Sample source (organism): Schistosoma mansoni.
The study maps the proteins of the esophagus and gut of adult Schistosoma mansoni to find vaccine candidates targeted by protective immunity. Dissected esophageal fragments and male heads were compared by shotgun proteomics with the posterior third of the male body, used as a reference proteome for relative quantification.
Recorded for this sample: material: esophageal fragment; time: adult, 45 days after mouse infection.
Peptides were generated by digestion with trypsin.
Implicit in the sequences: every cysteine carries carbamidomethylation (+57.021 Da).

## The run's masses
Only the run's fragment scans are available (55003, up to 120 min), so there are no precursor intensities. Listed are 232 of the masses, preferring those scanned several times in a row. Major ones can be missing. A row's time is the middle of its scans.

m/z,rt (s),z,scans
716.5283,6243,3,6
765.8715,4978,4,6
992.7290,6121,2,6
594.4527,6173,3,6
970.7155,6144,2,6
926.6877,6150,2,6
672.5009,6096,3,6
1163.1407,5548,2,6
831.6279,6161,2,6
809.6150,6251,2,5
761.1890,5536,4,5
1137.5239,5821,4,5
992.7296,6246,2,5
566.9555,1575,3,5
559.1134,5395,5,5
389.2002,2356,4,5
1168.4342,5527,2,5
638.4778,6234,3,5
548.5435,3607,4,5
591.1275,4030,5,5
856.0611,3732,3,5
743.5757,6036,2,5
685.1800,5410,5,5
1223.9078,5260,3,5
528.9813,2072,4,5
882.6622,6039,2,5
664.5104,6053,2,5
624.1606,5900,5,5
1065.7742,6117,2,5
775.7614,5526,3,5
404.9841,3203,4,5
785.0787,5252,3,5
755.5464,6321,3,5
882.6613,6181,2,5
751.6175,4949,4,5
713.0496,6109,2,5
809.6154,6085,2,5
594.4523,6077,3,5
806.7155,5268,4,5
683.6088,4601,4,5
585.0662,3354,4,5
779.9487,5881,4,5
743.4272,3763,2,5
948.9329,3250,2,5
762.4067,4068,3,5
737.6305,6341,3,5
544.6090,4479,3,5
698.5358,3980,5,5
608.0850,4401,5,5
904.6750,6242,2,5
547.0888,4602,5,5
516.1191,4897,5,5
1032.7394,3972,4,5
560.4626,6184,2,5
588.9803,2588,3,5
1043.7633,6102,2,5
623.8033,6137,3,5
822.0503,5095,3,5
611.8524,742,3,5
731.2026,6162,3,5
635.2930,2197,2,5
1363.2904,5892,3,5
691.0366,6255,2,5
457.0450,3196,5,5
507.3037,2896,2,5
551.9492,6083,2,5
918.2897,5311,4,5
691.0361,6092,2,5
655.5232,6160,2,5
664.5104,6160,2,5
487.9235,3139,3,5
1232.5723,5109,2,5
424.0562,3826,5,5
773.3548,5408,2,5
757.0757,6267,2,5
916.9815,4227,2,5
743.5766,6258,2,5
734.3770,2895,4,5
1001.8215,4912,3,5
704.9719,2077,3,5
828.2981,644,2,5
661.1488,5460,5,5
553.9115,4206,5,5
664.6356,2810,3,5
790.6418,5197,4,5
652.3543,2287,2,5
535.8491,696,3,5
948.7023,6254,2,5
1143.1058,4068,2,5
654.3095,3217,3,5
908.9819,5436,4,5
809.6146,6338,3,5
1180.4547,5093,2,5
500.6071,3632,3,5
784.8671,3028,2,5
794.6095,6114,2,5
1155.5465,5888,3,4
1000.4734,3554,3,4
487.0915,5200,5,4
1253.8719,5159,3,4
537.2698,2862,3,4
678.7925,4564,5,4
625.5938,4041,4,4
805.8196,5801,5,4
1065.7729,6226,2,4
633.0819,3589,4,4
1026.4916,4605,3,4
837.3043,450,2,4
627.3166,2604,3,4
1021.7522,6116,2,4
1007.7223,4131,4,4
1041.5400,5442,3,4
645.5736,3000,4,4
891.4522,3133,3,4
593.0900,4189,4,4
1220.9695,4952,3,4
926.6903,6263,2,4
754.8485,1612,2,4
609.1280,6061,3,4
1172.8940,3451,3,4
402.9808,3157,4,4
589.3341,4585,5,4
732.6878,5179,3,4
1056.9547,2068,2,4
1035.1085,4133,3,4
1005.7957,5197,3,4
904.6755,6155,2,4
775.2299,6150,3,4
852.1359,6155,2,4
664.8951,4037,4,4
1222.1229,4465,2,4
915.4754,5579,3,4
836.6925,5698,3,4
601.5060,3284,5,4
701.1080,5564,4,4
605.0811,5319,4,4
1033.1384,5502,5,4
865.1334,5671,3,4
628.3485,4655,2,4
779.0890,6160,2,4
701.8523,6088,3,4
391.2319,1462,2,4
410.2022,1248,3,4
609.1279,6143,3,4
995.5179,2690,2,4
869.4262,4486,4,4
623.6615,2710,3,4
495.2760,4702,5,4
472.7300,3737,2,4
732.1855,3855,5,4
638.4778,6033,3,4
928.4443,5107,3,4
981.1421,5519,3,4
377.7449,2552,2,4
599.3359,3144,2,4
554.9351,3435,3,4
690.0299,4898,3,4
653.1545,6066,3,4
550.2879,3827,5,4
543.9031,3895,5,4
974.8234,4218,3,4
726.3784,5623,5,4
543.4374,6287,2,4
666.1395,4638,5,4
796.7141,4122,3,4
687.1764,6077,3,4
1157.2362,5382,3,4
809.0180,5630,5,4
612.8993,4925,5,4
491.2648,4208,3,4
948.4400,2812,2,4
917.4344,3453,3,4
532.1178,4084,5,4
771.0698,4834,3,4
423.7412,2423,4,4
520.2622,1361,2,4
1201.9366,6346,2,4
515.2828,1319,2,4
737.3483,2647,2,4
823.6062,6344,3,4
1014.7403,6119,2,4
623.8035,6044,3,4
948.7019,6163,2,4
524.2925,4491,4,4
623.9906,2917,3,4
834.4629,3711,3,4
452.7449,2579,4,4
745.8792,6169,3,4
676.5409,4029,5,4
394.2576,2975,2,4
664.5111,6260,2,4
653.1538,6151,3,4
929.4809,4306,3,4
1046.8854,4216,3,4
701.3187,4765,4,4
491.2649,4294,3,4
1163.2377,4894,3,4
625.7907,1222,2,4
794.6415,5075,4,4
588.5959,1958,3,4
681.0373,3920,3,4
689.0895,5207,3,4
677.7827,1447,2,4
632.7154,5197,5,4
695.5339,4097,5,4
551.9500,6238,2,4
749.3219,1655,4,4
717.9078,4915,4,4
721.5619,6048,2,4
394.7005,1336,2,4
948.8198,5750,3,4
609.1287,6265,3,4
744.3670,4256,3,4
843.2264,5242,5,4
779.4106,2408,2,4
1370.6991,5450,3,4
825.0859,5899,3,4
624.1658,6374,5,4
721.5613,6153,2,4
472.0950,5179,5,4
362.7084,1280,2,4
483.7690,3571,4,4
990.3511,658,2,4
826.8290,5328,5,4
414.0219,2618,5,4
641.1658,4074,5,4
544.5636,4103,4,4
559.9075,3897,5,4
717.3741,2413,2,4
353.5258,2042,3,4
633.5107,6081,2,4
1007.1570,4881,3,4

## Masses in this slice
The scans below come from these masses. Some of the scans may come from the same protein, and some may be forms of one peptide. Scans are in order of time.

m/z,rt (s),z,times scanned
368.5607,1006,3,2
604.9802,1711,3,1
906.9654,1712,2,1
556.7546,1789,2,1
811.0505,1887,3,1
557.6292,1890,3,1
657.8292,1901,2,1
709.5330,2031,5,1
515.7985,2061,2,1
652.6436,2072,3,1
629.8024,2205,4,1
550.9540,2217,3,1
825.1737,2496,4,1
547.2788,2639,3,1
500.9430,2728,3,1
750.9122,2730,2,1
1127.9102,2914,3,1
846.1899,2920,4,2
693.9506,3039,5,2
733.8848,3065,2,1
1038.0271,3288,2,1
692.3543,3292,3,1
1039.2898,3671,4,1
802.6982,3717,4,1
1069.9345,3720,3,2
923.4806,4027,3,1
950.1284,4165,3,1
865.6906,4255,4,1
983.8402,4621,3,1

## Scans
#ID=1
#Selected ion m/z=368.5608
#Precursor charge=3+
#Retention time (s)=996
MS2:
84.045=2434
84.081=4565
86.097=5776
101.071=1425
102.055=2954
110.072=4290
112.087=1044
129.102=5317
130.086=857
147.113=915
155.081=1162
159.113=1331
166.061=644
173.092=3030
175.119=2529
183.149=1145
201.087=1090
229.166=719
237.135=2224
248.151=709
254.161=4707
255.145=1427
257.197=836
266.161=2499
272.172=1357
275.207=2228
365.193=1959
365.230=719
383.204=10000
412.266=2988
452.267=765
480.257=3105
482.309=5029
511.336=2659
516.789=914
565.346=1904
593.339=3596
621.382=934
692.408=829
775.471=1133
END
Peak assignments:
y1+ +K: 147.113
y2+ +K: 275.207
y3+ +H: 412.266
y4+ +V: 511.336
b2+ +RP: 254.161
b3+ +E: 383.204
b4+ +P: 480.257
b5+ +I: 593.339
b6+ +V: 692.408
y1-H2O+: 129.102
y1-NH3+: 130.086
y2-H2O+: 257.197
b2-NH3+: 237.135
b3-H2O+: 365.193
a5+: 565.346
int HK: 266.161
int VHK: 365.230
imm(E-H2O): 84.045
imm(K-NH3): 84.081
imm(L/I): 86.097
imm(E): 102.055
imm(H): 110.072
imm(R-NH3): 112.087
Candidates, best first:
1. RPEPIVHKK 0.99
Protein: SH3_10 domain-containing protein (A0A5K4F489)

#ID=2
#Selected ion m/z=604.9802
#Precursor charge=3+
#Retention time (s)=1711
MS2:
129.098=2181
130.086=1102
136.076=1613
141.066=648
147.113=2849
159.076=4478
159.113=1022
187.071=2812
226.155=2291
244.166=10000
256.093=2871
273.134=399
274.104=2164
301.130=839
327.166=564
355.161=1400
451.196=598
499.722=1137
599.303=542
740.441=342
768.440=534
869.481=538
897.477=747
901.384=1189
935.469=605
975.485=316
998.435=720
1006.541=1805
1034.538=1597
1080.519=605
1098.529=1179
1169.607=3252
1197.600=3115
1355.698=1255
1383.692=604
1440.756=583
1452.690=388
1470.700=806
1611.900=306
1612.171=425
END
Peak assignments:
y1+ +K: 147.113
y2+ +P: 244.166
y12+: 1440.756
b2+ +DA: 187.071
b3+ +S: 274.104
b13+: 1470.700
y1-NH3+: 130.086
y2-H2O+: 226.155
b3-H2O+: 256.093
b4-H2O+: 355.161
b13-H2O+: 1452.690
a2+: 159.076
p-NH3+++: 599.303
int YH-CO: 273.134
int YH: 301.130
imm(Y): 136.076
Candidates, best first:
1. DASVYHETRPVQSVPK 0.90
Protein: SH3_10 domain-containing protein (A0A5K4F489)

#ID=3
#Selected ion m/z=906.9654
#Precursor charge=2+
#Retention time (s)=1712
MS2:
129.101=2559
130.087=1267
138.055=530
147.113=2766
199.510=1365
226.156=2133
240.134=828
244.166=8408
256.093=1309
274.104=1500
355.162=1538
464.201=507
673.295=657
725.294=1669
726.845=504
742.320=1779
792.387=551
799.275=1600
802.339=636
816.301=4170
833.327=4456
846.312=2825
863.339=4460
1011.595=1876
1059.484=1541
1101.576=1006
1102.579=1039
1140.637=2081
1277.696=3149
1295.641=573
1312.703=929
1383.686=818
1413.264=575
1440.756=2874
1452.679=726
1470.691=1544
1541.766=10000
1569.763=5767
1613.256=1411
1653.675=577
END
Same neutral mass as scan 2, in a different charge state and at about the same time. Recurring here: scan 2's b3+, b13+, y1+, y2+ and y12+.
Peak assignments:
y1+ +K: 147.113
y2+ +P: 244.166
y9+: 1011.595
y10+ +E: 1140.637
y11+ +H: 1277.696
y12+ +Y: 1440.756
b3+ +DAS: 274.104
b6+ +VYH: 673.295
b7+ +E: 802.339
b9+ +TR: 1059.484
b13+: 1470.691
b14+ +V: 1569.763
y1-H2O+: 129.101
y1-NH3+: 130.087
y2-H2O+: 226.156
b3-H2O+: 256.093
b4-H2O+: 355.162
b13-H2O+: 1452.679
b13-H2O++: 726.845
a14+: 1541.766
Candidates, best first:
1. DASVYHETRPVQSVPK 0.99
Protein: SH3_10 domain-containing protein (A0A5K4F489)

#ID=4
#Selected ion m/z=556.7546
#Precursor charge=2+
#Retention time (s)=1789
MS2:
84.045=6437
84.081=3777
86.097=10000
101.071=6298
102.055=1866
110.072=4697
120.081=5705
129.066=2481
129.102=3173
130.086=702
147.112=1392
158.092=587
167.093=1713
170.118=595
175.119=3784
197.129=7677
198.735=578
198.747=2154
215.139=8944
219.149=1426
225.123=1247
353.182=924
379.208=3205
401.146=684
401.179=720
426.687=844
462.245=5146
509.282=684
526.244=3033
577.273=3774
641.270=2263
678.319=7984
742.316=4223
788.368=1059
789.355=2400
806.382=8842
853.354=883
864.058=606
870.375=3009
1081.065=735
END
Peak assignments:
y1+ +R: 175.119
y3+ +GF: 379.208
y4+ +M(ox): 526.244
y5+ +D: 641.270
y6+ +T: 742.316
y7+ +Q: 870.375
y1-NH3+: 158.092
y4-CH4SO+: 462.245
y5-CH4SO+: 577.273
y6-CH4SO+: 678.319
y7-CH4SO+: 806.382
y7-NH3+: 853.354
y7-H2O++: 426.687
b2-H2O+: 225.123
b3-H2O+: 353.182
a1+: 102.055
a2+: 215.139
imm(E-H2O): 84.045
imm(L/I): 86.097
imm(Q): 101.071
imm(F): 120.081
Candidates, best first:
1. EIQTDM(ox)GFR 0.99
Protein: SH3_10 domain-containing protein (A0A5K4F489)

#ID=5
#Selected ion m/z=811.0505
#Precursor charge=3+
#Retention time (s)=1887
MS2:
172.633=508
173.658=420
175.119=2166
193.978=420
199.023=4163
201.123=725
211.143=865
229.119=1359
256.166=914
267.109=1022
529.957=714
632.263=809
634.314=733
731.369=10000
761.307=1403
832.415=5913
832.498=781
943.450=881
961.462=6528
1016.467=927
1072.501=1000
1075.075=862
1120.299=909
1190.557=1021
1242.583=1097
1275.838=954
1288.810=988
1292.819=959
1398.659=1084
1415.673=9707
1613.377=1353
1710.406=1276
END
Peak assignments:
y1+ +R: 175.119
y5+: 634.314
y6+ +P: 731.369
y7+ +T: 832.415
y8+ +E: 961.462
y10+ +TQ: 1190.557
y12+ +PQ: 1415.673
b3+ +GVV: 256.166
b9+: 1016.467
y8-H2O+: 943.450
y9-NH3+: 1072.501
y12-NH3+: 1398.659
int VE-CO: 201.123
int VE: 229.119
int HE: 267.109
Candidates, best first:
1. GVVETTYHEPQTQETPTQTER 0.90
Protein: SH3_10 domain-containing protein (A0A5K4F489)

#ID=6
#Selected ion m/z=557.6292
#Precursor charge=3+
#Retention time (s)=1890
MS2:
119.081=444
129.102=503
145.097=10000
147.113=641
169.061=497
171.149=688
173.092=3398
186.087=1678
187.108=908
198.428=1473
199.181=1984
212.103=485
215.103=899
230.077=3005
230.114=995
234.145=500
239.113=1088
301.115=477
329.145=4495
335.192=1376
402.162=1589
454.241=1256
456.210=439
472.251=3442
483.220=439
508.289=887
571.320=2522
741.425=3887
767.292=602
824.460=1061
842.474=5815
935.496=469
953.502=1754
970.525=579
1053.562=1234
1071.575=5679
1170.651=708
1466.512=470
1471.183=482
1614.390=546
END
Peak assignments:
y1+ +K: 147.113
y2+ +S: 234.145
y3+ +T: 335.192
y4+ +H: 472.251
y5+ +V: 571.320
y7+ +GI: 741.425
y8+ +T: 842.474
y9+ +Q: 970.525
y10+ +T: 1071.575
y11+ +V: 1170.651
b2+ +TA: 173.092
b4+ +ND: 402.162
y1-H2O+: 129.102
y4-H2O+: 454.241
y8-H2O+: 824.460
y9-NH3+: 953.502
y10-H2O+: 1053.562
b5-H2O+: 483.220
a2+: 145.097
int AN: 186.087
int DV-CO: 187.108
int TQ-H2O: 212.103
int DV: 215.103
int ND: 230.077
int TQ: 230.114
int HT: 239.113
int AND: 301.115
int NDV: 329.145
Candidates, best first:
1. TANDVVTQTGIVHTSK 0.99
Protein: SH3_10 domain-containing protein (A0A5K4F489)

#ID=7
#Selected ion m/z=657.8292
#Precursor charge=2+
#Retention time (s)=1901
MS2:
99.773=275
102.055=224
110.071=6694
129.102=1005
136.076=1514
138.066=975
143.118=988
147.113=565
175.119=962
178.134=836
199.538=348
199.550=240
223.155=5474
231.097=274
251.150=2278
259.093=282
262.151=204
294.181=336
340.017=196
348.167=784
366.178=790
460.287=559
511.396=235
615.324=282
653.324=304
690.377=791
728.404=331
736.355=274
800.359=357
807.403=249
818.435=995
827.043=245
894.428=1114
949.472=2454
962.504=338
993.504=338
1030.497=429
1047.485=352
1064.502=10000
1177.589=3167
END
Peak assignments:
y1+ +R: 175.119
y4+ +AIT: 460.287
y6+ +TE: 690.377
y7+ +Q: 818.435
y8+ +M: 949.472
y9+ +D: 1064.502
y10+ +I: 1177.589
b2+ +HI: 251.150
b3+ +D: 366.178
y9-NH3+: 1047.485
b3-H2O+: 348.167
a2+: 223.155
int TE: 231.097
imm(E): 102.055
imm(H): 110.071
Candidates, best first:
1. HIDMQTEAITR 0.99
Protein: SH3_10 domain-containing protein (A0A5K4F489)

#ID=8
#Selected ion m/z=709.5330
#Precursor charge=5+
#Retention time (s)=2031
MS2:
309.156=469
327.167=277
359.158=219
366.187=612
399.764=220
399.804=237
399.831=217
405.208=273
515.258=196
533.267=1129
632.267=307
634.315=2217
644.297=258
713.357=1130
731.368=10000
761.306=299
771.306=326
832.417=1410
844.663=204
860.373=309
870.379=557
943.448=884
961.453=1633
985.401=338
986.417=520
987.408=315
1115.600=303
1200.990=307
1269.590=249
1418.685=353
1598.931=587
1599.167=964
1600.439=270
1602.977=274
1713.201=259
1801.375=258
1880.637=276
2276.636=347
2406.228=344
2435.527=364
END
Relative to scan 5, the neutral mass is about 1112.50 Da heavier. The peaks in common include that scan's y5+, y6+, y7+ and y8+.
Peak assignments:
y3+ +TER: 405.208
y4+ +Q: 533.267
y5+ +T: 634.315
y6+ +P: 731.368
y6++: 366.187
y7+ +T: 832.417
y8+ +E: 961.453
b7+: 771.306
b8+ +V: 870.379
b9+ +D: 985.401
b12+ +KGV: 1269.590
y4-H2O+: 515.258
y6-H2O+: 713.357
y8-H2O+: 943.448
int PQT-H2O: 309.156
int PQT: 327.167
int TQE: 359.158
Candidates, best first:
1. STGMQHEVDKGVVETTYHEPQTQETPTQTER 0.90
Protein: SH3_10 domain-containing protein (A0A5K4F489)

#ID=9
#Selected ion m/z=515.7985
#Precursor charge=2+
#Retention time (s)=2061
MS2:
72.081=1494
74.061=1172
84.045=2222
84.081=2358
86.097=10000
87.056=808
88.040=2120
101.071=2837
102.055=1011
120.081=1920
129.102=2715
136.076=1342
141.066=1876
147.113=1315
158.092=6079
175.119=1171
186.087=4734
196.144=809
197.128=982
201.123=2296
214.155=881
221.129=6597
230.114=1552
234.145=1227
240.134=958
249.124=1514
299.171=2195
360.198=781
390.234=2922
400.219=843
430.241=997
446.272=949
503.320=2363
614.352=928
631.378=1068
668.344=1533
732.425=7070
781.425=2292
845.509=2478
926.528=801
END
Peak assignments:
y1+ +K: 147.113
y2+ +S: 234.145
y4+ +GV: 390.234
y5+ +I: 503.320
y6+ +Q: 631.378
y7+ +T: 732.425
y8+ +I: 845.509
b2+ +NA: 186.087
b3+ +I: 299.171
b4+ +T: 400.219
y1-H2O+: 129.102
y6-NH3+: 614.352
a1+: 87.056
a2+: 158.092
int TQ: 230.114
imm(V): 72.081
imm(T): 74.061
imm(Q-NH3): 84.045
imm(K-NH3): 84.081
imm(L/I): 86.097
imm(Q): 101.071
Candidates, best first:
1. NAITQIGVSK 0.99
Protein: SH3_10 domain-containing protein (A0A5K4F489)

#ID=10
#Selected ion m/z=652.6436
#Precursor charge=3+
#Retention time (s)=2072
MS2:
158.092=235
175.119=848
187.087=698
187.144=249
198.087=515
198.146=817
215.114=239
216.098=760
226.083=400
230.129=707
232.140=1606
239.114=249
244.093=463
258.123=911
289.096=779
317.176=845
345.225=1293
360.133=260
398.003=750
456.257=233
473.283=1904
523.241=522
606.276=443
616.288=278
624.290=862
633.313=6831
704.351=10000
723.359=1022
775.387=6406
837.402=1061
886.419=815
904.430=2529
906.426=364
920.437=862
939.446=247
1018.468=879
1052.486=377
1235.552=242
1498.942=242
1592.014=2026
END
Peak assignments:
y1+ +R: 175.119
y2+ +G: 232.140
y3+ +I: 345.225
y4+ +Q: 473.283
y5+ +C: 633.313
y6+ +A: 704.351
y7+ +A: 775.387
y8+ +E: 904.430
y9+ +N: 1018.468
b2+ +AW: 258.123
b4+ +QH: 523.241
b5+ +T: 624.290
b6+ +V: 723.359
b7+ +N: 837.402
b9+ +TN: 1052.486
y1-NH3+: 158.092
y2-NH3+: 215.114
y4-NH3+: 456.257
y5-NH3+: 616.288
y8-H2O+: 886.419
b5-H2O+: 606.276
b8-H2O+: 920.437
b11-NH3+: 1235.552
a2+: 230.129
int NT-H2O: 198.087
int NT: 216.098
int NE-H2O: 226.083
int HT: 239.114
int NE: 244.093
int CQ: 289.096
int ACQ: 360.133
Candidates, best first:
1. AWQHTVNTNEAACQIGR 0.99
Protein: SH3_10 domain-containing protein (A0A5K4F489)

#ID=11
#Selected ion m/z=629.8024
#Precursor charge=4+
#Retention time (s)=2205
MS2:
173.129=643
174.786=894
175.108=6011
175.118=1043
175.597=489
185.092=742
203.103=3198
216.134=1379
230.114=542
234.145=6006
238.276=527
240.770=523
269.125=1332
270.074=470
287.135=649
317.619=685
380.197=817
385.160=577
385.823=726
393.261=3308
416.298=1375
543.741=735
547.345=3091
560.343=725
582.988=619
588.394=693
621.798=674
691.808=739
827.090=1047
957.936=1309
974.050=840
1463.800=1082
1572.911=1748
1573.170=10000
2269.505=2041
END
Peak assignments:
y2+ +SK: 234.145
y5+ +LSI: 547.345
y18++: 957.936
b2+ +TT: 203.103
y2-H2O+: 216.134
b2-H2O+: 185.092
a2+: 175.108
int GTQ-H2O: 269.125
int GTQ: 287.135
Candidates, best first:
1. TTGTQISHDDGDGGRNEIDLSISK 0.60
Protein: SH3_10 domain-containing protein (A0A5K4F489), if the peptide is right

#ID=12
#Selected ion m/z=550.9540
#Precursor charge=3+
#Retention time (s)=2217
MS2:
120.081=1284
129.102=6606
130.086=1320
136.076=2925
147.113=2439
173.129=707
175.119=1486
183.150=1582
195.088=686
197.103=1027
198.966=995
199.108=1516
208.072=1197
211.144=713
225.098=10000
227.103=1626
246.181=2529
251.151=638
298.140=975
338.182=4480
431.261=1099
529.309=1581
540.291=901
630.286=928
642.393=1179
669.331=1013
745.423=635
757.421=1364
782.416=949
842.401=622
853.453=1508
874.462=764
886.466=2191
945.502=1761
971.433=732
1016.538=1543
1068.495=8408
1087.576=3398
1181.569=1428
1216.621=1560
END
Peak assignments:
y1+ +K: 147.113
y2+ +V: 246.181
y6+: 745.423
y7+ +E: 874.462
y8+ +A: 945.502
y9+ +A: 1016.538
y10+ +A: 1087.576
y11+ +E: 1216.621
y14++ +HLP: 782.416
b2+ +SH: 225.098
b3+ +L: 338.182
y1-H2O+: 129.102
y1-NH3+: 130.086
a2+: 197.103
int LP-CO: 183.150
int PE-CO: 199.108
int LP: 211.144
int PE: 227.103
int HL: 251.151
int PEA: 298.140
Candidates, best first:
1. SHLPEAAAEIRDDVK 0.99
Protein: SH3_10 domain-containing protein (A0A5K4F489)

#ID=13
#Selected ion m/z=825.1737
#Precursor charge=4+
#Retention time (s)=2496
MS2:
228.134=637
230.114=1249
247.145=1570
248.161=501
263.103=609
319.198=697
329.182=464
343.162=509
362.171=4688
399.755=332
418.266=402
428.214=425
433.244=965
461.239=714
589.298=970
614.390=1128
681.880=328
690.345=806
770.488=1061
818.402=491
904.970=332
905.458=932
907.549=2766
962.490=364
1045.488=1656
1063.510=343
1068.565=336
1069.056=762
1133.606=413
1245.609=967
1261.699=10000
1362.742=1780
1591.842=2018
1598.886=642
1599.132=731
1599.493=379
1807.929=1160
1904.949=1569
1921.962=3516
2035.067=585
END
Peak assignments:
y2+ +TK: 248.161
y3+ +A: 319.198
y4+ +V: 418.266
y6+ +PV: 614.390
y7+ +R: 770.488
y8+ +H: 907.549
y11+ +PQE: 1261.699
y12+ +T: 1362.742
y12++: 681.880
y14+ +TQ: 1591.842
y16+ +SE: 1807.929
y17+ +N: 1921.962
y18+ +I: 2035.067
y19++ +T: 1068.565
b2+ +VF: 247.145
b3+ +D: 362.171
b4+ +V: 461.239
b5+ +Q: 589.298
b6+ +T: 690.345
b7+ +Q: 818.402
b10+ +SGT: 1063.510
y17-NH3+: 1904.949
b10-H2O+: 1045.488
b12-H2O+: 1245.609
a4+: 433.244
int VQ: 228.134
int QT: 230.114
int FD: 263.103
int VQT: 329.182
int DVQ: 343.162
int TQTP: 428.214
Candidates, best first:
1. VFDVQTQSGTVTINSETQTPQEHRPVVATK 0.99
Protein: SH3_10 domain-containing protein (A0A5K4F489)

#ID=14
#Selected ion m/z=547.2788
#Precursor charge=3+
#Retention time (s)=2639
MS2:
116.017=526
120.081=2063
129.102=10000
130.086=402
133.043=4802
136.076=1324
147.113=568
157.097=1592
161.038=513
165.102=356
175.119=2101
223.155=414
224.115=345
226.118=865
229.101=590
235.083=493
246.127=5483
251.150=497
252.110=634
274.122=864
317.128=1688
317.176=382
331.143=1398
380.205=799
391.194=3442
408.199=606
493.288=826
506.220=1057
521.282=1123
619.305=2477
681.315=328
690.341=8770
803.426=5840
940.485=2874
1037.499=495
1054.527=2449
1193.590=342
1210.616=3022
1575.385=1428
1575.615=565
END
Peak assignments:
y1+ +R: 175.119
y3+ +SE: 391.194
y4+ +D: 506.220
y5+ +L: 619.305
y6+ +A: 690.341
y7+ +L: 803.426
y8+ +H: 940.485
y9+ +N: 1054.527
y11+ +GV: 1210.616
b2+ +GV: 157.097
b3+ +C: 317.128
y9-NH3+: 1037.499
y11-NH3+: 1193.590
a2+: 129.102
int HL-CO: 223.155
int NH-CO: 224.115
int CI-CO: 246.127
int HL: 251.150
int NH: 252.110
int CI: 274.122
int CIG: 331.143
int GVNH: 408.199
imm(C(cam)): 133.043
Candidates, best first:
1. GVCIGVNHLALDSER 0.99
Protein: SH3_10 domain-containing protein (A0A5K4F489)

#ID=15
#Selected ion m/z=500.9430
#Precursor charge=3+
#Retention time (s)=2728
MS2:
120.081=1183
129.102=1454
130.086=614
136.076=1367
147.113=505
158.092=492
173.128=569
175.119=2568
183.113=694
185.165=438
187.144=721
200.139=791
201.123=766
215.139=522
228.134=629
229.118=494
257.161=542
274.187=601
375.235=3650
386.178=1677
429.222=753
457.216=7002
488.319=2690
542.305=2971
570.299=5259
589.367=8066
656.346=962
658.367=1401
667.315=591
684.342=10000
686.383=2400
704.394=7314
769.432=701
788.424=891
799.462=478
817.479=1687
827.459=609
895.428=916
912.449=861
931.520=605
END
Peak assignments:
y1+ +R: 175.119
y2+ +V: 274.187
y3+ +T: 375.235
y4+ +L: 488.319
y5+ +T: 589.367
y6+ +D: 704.394
y7+ +L: 817.479
y8+ +N: 931.520
b3+ +NRD: 386.178
b4+ +A: 457.216
b5+ +I: 570.299
b6+ +N: 684.342
b8+ +LD: 912.449
y1-NH3+: 158.092
y2-NH3+: 257.161
y6-H2O+: 686.383
y7-H2O+: 799.462
b6-NH3+: 667.315
b8-NH3+: 895.428
a4+: 429.222
a5+: 542.305
a6+: 656.346
int TV-CO: 173.128
int TV-H2O: 183.113
int TL-CO: 187.144
int IN-CO: 200.139
int TV: 201.123
int TL: 215.139
int IN: 228.134
int LD: 229.118
Candidates, best first:
1. NRDAINLDTLTVR 0.99
Protein: Small nuclear ribonucleoprotein Sm D1 (c6749_g1_i1, A0A146MGC1)

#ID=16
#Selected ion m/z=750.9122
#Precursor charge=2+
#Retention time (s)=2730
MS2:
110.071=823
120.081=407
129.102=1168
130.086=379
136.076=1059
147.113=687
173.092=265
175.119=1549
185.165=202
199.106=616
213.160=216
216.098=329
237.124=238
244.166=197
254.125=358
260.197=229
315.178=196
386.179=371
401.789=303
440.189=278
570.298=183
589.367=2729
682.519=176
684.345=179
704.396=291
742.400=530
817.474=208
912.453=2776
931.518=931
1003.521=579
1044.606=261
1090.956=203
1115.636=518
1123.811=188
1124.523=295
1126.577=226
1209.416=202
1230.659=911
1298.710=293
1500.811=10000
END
The same neutral mass as scan 15, at another charge and at about the same time. Shared peaks include scan 15's b5+, b6+, b8+, y1+, y5+, y6+, y7+ and y8+.
Peak assignments:
y1+ +R: 175.119
y5+: 589.367
y6+ +D: 704.396
y7+ +L: 817.474
y8+ +N: 931.518
y9+ +I: 1044.606
y10+ +A: 1115.636
y11+ +D: 1230.659
b3+ +NRD: 386.179
b5+ +AI: 570.298
b6+ +N: 684.345
b8+ +LD: 912.453
b10+ +TL: 1126.577
b2-NH3+: 254.125
b4-NH3+: 440.189
p-NH3++: 742.400
p+: 1500.811
Candidates, best first:
1. NRDAINLDTLTVR 0.99
Protein: Small nuclear ribonucleoprotein Sm D1 (c6749_g1_i1, A0A146MGC1)

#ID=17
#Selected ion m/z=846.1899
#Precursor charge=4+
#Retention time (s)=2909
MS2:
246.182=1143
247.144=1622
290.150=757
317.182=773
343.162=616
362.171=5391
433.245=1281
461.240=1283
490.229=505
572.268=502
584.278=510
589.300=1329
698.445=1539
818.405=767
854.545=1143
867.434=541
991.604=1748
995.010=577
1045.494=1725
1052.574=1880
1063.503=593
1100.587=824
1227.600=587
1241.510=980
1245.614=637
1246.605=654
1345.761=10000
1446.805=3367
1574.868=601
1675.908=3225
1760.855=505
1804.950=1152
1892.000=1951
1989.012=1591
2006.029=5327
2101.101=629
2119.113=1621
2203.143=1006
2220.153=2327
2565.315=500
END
Peak assignments:
y2+ +VK: 246.182
y6+: 698.445
y7+ +R: 854.545
y8+ +H: 991.604
y11+ +PQE: 1345.761
y12+ +T: 1446.805
y13+ +Q: 1574.868
y14+ +T: 1675.908
y15+ +E: 1804.950
y16+ +S: 1892.000
y17+ +N: 2006.029
y18+ +I: 2119.113
y19+ +T: 2220.153
b2+ +VF: 247.144
b3+ +D: 362.171
b4+ +V: 461.240
b5+ +Q: 589.300
b7+ +TQ: 818.405
b10+ +SGT: 1063.503
y17-NH3+: 1989.012
y17-NH3++: 995.010
y18-H2O+: 2101.101
y19-NH3+: 2203.143
b5-NH3+: 572.268
b10-H2O+: 1045.494
b12-H2O+: 1245.614
b12-NH3+: 1246.605
a4+: 433.245
int DVQ: 343.162
int FDVQ: 490.229
Candidates, best first:
1. VFDVQTQSGTVTINSETQTPQEHRPIIEVK 0.99
Protein: SH3_10 domain-containing protein (A0A5K4F489)

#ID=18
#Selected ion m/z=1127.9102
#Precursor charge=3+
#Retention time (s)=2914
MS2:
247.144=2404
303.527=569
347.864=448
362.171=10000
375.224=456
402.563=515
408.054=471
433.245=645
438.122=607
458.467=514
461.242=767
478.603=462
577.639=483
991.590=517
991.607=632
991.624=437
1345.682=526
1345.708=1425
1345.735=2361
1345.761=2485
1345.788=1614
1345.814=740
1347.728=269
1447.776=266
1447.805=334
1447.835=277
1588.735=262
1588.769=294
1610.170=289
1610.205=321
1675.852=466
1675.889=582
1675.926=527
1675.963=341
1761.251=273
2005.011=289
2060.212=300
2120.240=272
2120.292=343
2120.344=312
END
Same neutral mass as scan 17, at another charge and at about the same time. The peaks in common include that scan's b2+, b3+, b4+, y8+, y11+ and y14+.
Peak assignments:
y3+ +EVK: 375.224
y8+: 991.607
y11+ +PQE: 1345.761
y14+ +TQT: 1675.926
b2+ +VF: 247.144
b3+ +D: 362.171
b4+ +V: 461.242
a4+: 433.245
Candidates, best first:
1. VFDVQTQSGTVTINSETQTPQEHRPIIEVK 0.60
Protein: SH3_10 domain-containing protein (A0A5K4F489), if the peptide is right

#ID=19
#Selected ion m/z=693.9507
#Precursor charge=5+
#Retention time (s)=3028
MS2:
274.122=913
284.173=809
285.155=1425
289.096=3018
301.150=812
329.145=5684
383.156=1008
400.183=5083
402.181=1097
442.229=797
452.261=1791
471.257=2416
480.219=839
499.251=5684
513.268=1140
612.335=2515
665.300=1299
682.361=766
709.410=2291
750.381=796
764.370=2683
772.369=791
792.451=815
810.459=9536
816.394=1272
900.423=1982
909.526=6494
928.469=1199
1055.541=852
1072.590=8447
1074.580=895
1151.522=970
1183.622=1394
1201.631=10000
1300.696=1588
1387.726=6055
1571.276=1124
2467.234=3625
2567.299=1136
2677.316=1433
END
Peak assignments:
y2+ +HK: 284.173
y4+ +PA: 452.261
y6+ +TR: 709.410
y7+ +T: 810.459
y8+ +V: 909.526
y9+ +Y: 1072.590
y10+ +E: 1201.631
y11+ +V: 1300.696
y12+ +S: 1387.726
y22+: 2467.234
b3+ +AVN: 285.155
b4+ +D: 400.183
b5+ +V: 499.251
b6+ +I: 612.335
b7+ +C: 772.369
b8+ +Q: 900.423
y7-H2O+: 792.451
y10-H2O+: 1183.622
y24-NH3+: 2677.316
b4-NH3+: 383.156
a5+: 471.257
int IC: 274.122
int CQ: 289.096
int VND: 329.145
int ICQ: 402.181
int NDVI: 442.229
int VNHE: 480.219
Candidates, best first:
1. AVNDVICQVGQVNHEVSTQSVEYVTTRPAHK 0.99
Protein: SH3_10 domain-containing protein (A0A5K4F489)

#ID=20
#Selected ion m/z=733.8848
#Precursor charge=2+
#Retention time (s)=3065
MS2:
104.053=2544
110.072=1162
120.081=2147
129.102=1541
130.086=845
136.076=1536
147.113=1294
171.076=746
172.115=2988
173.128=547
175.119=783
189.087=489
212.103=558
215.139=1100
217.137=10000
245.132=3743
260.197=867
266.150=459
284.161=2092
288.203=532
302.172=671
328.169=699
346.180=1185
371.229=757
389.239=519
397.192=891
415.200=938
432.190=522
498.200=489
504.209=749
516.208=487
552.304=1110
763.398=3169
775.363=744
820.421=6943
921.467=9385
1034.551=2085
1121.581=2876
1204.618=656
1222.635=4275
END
Peak assignments:
y1+ +K: 147.113
y2+ +L: 260.197
y3+ +E: 389.239
y4+ +Y: 552.304
y6+ +PN: 763.398
y7+ +G: 820.421
y8+ +T: 921.467
y9+ +L: 1034.551
y10+ +S: 1121.581
y11+ +T: 1222.635
b2+ +ML: 245.132
b3+ +T: 346.180
y1-H2O+: 129.102
y1-NH3+: 130.086
y3-H2O+: 371.229
y11-H2O+: 1204.618
b3-H2O+: 328.169
b4-H2O+: 415.200
a2+: 217.137
int TS-H2O: 171.076
int TS: 189.087
int PN: 212.103
int LT: 215.139
int LTS-H2O: 284.161
int LTS: 302.172
int GPNY: 432.190
int PNYE: 504.209
imm(M): 104.053
imm(Y): 136.076
Candidates, best first:
1. MLTSLTGPNYELK 0.99
Protein: SH3_10 domain-containing protein (A0A5K4F489)

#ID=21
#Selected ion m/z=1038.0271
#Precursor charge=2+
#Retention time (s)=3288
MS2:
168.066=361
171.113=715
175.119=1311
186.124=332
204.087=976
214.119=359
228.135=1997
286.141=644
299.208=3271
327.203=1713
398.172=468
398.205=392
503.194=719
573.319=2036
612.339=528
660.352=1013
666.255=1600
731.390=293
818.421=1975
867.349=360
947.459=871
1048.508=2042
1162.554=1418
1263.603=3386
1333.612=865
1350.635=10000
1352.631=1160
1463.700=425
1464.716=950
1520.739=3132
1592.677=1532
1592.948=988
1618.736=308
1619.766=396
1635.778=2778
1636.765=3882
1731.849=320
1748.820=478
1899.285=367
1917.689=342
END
Peak assignments:
y1+ +R: 175.119
y5+: 573.319
y6+ +S: 660.352
y7+ +A: 731.390
y8+ +S: 818.421
y9+ +E: 947.459
y10+ +T: 1048.508
y11+ +N: 1162.554
y12+ +T: 1263.603
y13+ +S: 1350.635
y15+ +GL: 1520.739
y16+ +D: 1635.778
b2+ +LG: 171.113
b3+ +G: 228.135
b4+ +V: 327.203
b7+ +IDG: 612.339
y13-NH3+: 1333.612
y16-NH3+: 1618.736
a4+: 299.208
int GGV: 214.119
int IDG: 286.141
Candidates, best first:
1. LGGVIDGLSTNTESASPVMAR 0.99
Protein: SH3_10 domain-containing protein (A0A5K4F489)

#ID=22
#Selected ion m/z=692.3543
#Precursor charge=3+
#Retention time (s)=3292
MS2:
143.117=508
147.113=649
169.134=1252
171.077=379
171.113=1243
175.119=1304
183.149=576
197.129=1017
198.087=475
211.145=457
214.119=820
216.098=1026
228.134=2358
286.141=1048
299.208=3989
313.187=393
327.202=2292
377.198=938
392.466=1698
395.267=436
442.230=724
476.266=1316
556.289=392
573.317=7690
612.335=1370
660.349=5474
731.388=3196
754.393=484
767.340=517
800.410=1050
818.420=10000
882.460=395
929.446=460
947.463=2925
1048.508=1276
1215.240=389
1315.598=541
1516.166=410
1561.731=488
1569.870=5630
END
The same neutral mass as scan 21, at another charge and at about the same time. Recurring here: scan 21's b7+, y1+, y5+, y6+, y7+, y8+, y9+ and y10+.
Peak assignments:
y1+ +R: 175.119
y3+ +MA: 377.198
y4+ +V: 476.266
y5+ +P: 573.317
y6+ +S: 660.349
y7+ +A: 731.388
y8+ +S: 818.420
y9+ +E: 947.463
y10+ +T: 1048.508
b2+ +LG: 171.113
b3+ +G: 228.134
b4+ +V: 327.202
b7+ +IDG: 612.335
y5-NH3+: 556.289
y8-H2O+: 800.410
y9-H2O+: 929.446
a2+: 143.117
a4+: 299.208
int PV-CO: 169.134
int PV: 197.129
int TN-H2O: 198.087
int GGV: 214.119
int TN: 216.098
int IDG: 286.141
Candidates, best first:
1. LGGVIDGLSTNTESASPVMAR 0.99
Protein: SH3_10 domain-containing protein (A0A5K4F489)

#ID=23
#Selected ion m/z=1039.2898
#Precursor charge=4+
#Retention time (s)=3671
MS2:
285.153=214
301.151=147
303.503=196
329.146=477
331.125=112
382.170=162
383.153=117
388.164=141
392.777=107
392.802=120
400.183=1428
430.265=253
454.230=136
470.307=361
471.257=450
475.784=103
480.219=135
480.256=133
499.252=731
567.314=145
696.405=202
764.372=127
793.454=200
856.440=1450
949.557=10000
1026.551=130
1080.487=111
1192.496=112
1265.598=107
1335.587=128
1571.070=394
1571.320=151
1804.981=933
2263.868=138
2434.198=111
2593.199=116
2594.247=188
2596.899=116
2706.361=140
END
Peak assignments:
y4+: 470.307
y6+ +PE: 696.405
y8+ +PR: 949.557
y17+: 1804.981
b3+ +AVN: 285.153
b4+ +D: 400.183
b5+ +V: 499.252
b4-H2O+: 382.170
b4-NH3+: 383.153
a5+: 471.257
int VND: 329.146
int CQV: 388.164
int VNHE: 480.219
int PRPE: 480.256
Candidates, best first:
1. AVNDVICQVGQVNHEVSTQTGIPSTISVGVDPRPEVPVR 0.60
Protein: SH3_10 domain-containing protein (A0A5K4F489), if the peptide is right

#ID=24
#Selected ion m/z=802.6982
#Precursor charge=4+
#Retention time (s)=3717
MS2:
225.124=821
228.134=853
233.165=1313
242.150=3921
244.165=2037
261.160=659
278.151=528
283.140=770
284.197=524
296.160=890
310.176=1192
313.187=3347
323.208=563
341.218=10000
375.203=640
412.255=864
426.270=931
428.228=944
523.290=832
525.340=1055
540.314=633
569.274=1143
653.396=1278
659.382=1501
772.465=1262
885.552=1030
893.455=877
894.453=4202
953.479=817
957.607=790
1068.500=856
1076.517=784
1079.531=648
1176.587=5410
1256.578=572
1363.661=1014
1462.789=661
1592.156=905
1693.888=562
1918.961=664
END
Peak assignments:
y2+ +PK: 244.165
y3+ +P: 341.218
y5++ +IL: 284.197
y9+: 957.607
b2+ +LQ: 242.150
b3+ +A: 313.187
b4+ +I: 426.270
b5+ +V: 525.340
b6+ +Q: 653.396
y3-H2O+: 323.208
b2-NH3+: 225.124
b3-NH3+: 296.160
int VQ: 228.134
int QAIV: 412.255
int PPTIN: 523.290
Candidates, best first:
1. LQAIVQPPTINTETQTMVERPPPVILPPK 0.90
Protein: SH3_10 domain-containing protein (A0A5K4F489)

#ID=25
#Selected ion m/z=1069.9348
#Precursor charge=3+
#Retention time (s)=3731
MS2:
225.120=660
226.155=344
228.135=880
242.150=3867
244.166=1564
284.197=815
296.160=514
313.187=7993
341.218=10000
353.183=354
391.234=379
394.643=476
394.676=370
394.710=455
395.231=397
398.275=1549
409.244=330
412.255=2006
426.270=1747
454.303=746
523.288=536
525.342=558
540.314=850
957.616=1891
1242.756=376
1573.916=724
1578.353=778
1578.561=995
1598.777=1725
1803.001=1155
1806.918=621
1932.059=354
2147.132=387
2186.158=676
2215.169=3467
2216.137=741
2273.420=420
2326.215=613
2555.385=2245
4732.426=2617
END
The same neutral mass as scan 24, at another charge and at about the same time. Recurring here: scan 24's b2+, b3+, b4+, b5+, y2+, y3+, y5++ and y9+.
Peak assignments:
y2+ +PK: 244.166
y3+ +P: 341.218
y4+ +L: 454.303
y5++ +I: 284.197
y9+: 957.616
y11+ +ER: 1242.756
y14+ +TMV: 1573.916
y16+ +TQ: 1803.001
y17+ +E: 1932.059
y19+ +NT: 2147.132
y23+: 2555.385
b2+ +LQ: 242.150
b3+ +A: 313.187
b4+ +I: 426.270
b5+ +V: 525.342
y2-H2O+: 226.155
b2-NH3+: 225.120
b3-NH3+: 296.160
b4-NH3+: 409.244
a4+: 398.275
int VQ: 228.135
int PPPV: 391.234
int QAIV: 412.255
int PPTIN: 523.288
Candidates, best first:
1. LQAIVQPPTINTETQTMVERPPPVILPPK 0.99
Protein: SH3_10 domain-containing protein (A0A5K4F489)

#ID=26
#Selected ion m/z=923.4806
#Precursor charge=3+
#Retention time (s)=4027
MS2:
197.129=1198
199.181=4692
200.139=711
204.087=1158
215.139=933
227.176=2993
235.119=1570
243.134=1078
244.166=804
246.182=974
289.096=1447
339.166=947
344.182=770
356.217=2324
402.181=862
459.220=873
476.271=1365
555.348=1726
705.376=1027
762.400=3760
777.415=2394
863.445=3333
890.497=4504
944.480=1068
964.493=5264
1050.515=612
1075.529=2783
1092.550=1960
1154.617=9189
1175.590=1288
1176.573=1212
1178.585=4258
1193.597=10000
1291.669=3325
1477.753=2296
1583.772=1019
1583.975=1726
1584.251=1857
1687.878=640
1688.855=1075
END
Peak assignments:
y2+ +VK: 246.182
y4+ +TE: 476.271
y6+ +TQ: 705.376
y7+ +G: 762.400
y8+ +T: 863.445
y9+ +T: 964.493
y10+ +Q: 1092.550
y11+ +T: 1193.597
y14+ +GQV: 1477.753
b7+: 777.415
b8+ +I: 890.497
b10+ +CQ: 1178.585
b11+ +I: 1291.669
y6-H2O++: 344.182
y10-NH3+: 1075.529
y11-H2O+: 1175.590
y11-NH3+: 1176.573
b17-H2O++: 944.480
int CQ: 289.096
int ICQ: 402.181
Candidates, best first:
1. KYSVLDAICQIGQVTQTTGTQTEVK 0.99
Protein: SH3_10 domain-containing protein (A0A5K4F489)

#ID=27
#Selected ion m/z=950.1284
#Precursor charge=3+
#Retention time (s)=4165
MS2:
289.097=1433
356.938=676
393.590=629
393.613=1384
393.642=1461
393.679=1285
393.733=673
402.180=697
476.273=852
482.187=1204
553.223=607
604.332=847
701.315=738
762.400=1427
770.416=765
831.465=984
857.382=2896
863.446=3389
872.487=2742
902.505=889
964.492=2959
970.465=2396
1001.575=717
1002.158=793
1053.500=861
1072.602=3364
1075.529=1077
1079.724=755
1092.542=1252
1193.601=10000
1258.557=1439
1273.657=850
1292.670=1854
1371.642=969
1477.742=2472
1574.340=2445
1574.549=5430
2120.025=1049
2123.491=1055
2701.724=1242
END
Against scan 26, this peptide measures about 79.94 Da heavier. Recurring here: that scan's y4+, y7+, y8+, y9+, y10+, y11+ and y14+. Moved by the same mass: that scan's b11+ to 1371.642.
Peak assignments:
y4+: 476.273
y5+ +Q: 604.332
y7+ +GT: 762.400
y8+ +T: 863.446
y9+ +T: 964.492
y10+ +Q: 1092.542
y11+ +T: 1193.601
y12+ +V: 1292.670
y14+ +GQ: 1477.742
b6++: 393.679
b7+ +A: 857.382
b8+ +I: 970.465
b10+ +CQ: 1258.557
b11+ +I: 1371.642
y10-NH3+: 1075.529
b8-H3PO4+: 872.487
b11-H3PO4+: 1273.657
int CQ: 289.097
int ICQ: 402.180
Candidates, best first:
1. KYS(ph)VLDAICQIGQVTQTTGTQTEVK 0.95
Protein: SH3_10 domain-containing protein (A0A5K4F489)

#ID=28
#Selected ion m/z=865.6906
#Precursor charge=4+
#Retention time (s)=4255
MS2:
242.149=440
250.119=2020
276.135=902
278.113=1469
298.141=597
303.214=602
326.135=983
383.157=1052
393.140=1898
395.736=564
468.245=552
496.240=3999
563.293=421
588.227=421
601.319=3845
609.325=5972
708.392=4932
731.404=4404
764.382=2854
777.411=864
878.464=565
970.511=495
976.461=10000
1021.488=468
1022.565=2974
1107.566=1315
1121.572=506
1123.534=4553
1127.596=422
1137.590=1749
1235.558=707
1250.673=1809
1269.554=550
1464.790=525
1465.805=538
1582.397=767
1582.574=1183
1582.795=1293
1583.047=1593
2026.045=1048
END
Peak assignments:
y2+ +KR: 303.214
y6+: 731.404
y8+ +YK: 1022.565
y9+ +D: 1137.590
y10+ +L: 1250.673
y17+: 2026.045
b2+ +NY: 278.113
b3+ +D: 393.140
a2+: 250.119
Candidates, best first:
1. NYDVQTQSGTINISQAFQTLLDYKPTTEKR 0.90
Protein: SH3_10 domain-containing protein (A0A5K4F489)

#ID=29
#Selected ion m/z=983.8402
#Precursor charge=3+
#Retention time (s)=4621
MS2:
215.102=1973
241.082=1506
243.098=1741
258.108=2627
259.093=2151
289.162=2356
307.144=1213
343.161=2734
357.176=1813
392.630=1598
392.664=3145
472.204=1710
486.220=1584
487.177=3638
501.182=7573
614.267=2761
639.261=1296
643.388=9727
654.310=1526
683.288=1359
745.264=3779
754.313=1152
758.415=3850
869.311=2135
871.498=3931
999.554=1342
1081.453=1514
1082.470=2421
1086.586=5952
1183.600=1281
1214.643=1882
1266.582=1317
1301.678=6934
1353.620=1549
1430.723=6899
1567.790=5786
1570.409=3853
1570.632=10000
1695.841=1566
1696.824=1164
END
Peak assignments:
y2+ +NR: 289.162
y5+ +QLI: 643.388
y6+ +D: 758.415
y7+ +L: 871.498
y8+ +Q: 999.554
y9+ +S: 1086.586
y10+ +Q: 1214.643
y11+ +S: 1301.678
y12+ +E: 1430.723
y13+ +H: 1567.790
y14+ +Q: 1695.841
b2+ +VD: 215.102
b3+ +Q: 343.161
b4+ +E: 472.204
b6-H2O+: 654.310
int QE: 258.108
int IDQ: 357.176
int DQEL: 486.220
Candidates, best first:
1. VDQELSLIDQLQHESQSQLDQLINR 0.99
Protein: SH3_10 domain-containing protein (A0A5K4F489)

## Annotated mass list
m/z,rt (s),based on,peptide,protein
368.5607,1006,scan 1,RPEPIVHKK,SH3_10 domain-containing protein (A0A5K4F489)
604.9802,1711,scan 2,DASVYHETRPVQSVPK,SH3_10 domain-containing protein (A0A5K4F489)
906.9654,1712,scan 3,DASVYHETRPVQSVPK,SH3_10 domain-containing protein (A0A5K4F489)
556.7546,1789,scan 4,EIQTDM(ox)GFR,SH3_10 domain-containing protein (A0A5K4F489)
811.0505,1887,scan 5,GVVETTYHEPQTQETPTQTER,SH3_10 domain-containing protein (A0A5K4F489)
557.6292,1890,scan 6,TANDVVTQTGIVHTSK,SH3_10 domain-containing protein (A0A5K4F489)
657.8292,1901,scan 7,HIDMQTEAITR,SH3_10 domain-containing protein (A0A5K4F489)
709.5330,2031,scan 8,STGMQHEVDKGVVETTYHEPQTQETPTQTER,SH3_10 domain-containing protein (A0A5K4F489)
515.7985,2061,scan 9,NAITQIGVSK,SH3_10 domain-containing protein (A0A5K4F489)
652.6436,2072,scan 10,AWQHTVNTNEAACQIGR,SH3_10 domain-containing protein (A0A5K4F489)
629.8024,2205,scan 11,TTGTQISHDDGDGGRNEIDLSISK (uncertain),"SH3_10 domain-containing protein (A0A5K4F489), if the peptide is right"
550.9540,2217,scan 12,SHLPEAAAEIRDDVK,SH3_10 domain-containing protein (A0A5K4F489)
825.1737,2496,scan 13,VFDVQTQSGTVTINSETQTPQEHRPVVATK,SH3_10 domain-containing protein (A0A5K4F489)
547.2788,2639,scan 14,GVCIGVNHLALDSER,SH3_10 domain-containing protein (A0A5K4F489)
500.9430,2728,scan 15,NRDAINLDTLTVR,Small nuclear ribonucleoprotein Sm D1 (A0A146MGC1)
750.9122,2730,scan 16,NRDAINLDTLTVR,Small nuclear ribonucleoprotein Sm D1 (A0A146MGC1)
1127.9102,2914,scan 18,VFDVQTQSGTVTINSETQTPQEHRPIIEVK (uncertain),"SH3_10 domain-containing protein (A0A5K4F489), if the peptide is right"
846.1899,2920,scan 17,VFDVQTQSGTVTINSETQTPQEHRPIIEVK,SH3_10 domain-containing protein (A0A5K4F489)
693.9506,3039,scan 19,AVNDVICQVGQVNHEVSTQSVEYVTTRPAHK,SH3_10 domain-containing protein (A0A5K4F489)
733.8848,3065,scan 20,MLTSLTGPNYELK,SH3_10 domain-containing protein (A0A5K4F489)
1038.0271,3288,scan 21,LGGVIDGLSTNTESASPVMAR,SH3_10 domain-containing protein (A0A5K4F489)
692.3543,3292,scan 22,LGGVIDGLSTNTESASPVMAR,SH3_10 domain-containing protein (A0A5K4F489)
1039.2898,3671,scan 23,AVNDVICQVGQVNHEVSTQTGIPSTISVGVDPRPEVPVR (uncertain),"SH3_10 domain-containing protein (A0A5K4F489), if the peptide is right"
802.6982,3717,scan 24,LQAIVQPPTINTETQTMVERPPPVILPPK,SH3_10 domain-containing protein (A0A5K4F489)
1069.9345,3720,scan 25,LQAIVQPPTINTETQTMVERPPPVILPPK,SH3_10 domain-containing protein (A0A5K4F489)
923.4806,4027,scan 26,KYSVLDAICQIGQVTQTTGTQTEVK,SH3_10 domain-containing protein (A0A5K4F489)
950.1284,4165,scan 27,KYS(ph)VLDAICQIGQVTQTTGTQTEVK,SH3_10 domain-containing protein (A0A5K4F489)
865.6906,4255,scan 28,NYDVQTQSGTINISQAFQTLLDYKPTTEKR,SH3_10 domain-containing protein (A0A5K4F489)
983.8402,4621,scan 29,VDQELSLIDQLQHESQSQLDQLINR,SH3_10 domain-containing protein (A0A5K4F489)

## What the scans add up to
- Scans 1, 2, 3, 4, 5, 6, 7, 8, 9, 10, 12, 13, 14, 17, 19, 20, 21, 22, 24, 25, 26, 27, 28 and 29: 20 peptides of SH3_10 domain-containing protein (A0A5K4F489). These scans cover residues 19-33, 58-72, 223-256, 448-472, 597-606, 695-719, 737-753, 884-899, 989-997, 1006-1036, 1550-1560, 1629-1689, 1752-1780, 1811-1826, 1965-1994, 2003-2011 and 2117-2146 of its 2426 residues. Scans 11, 18 and 23 may belong here too.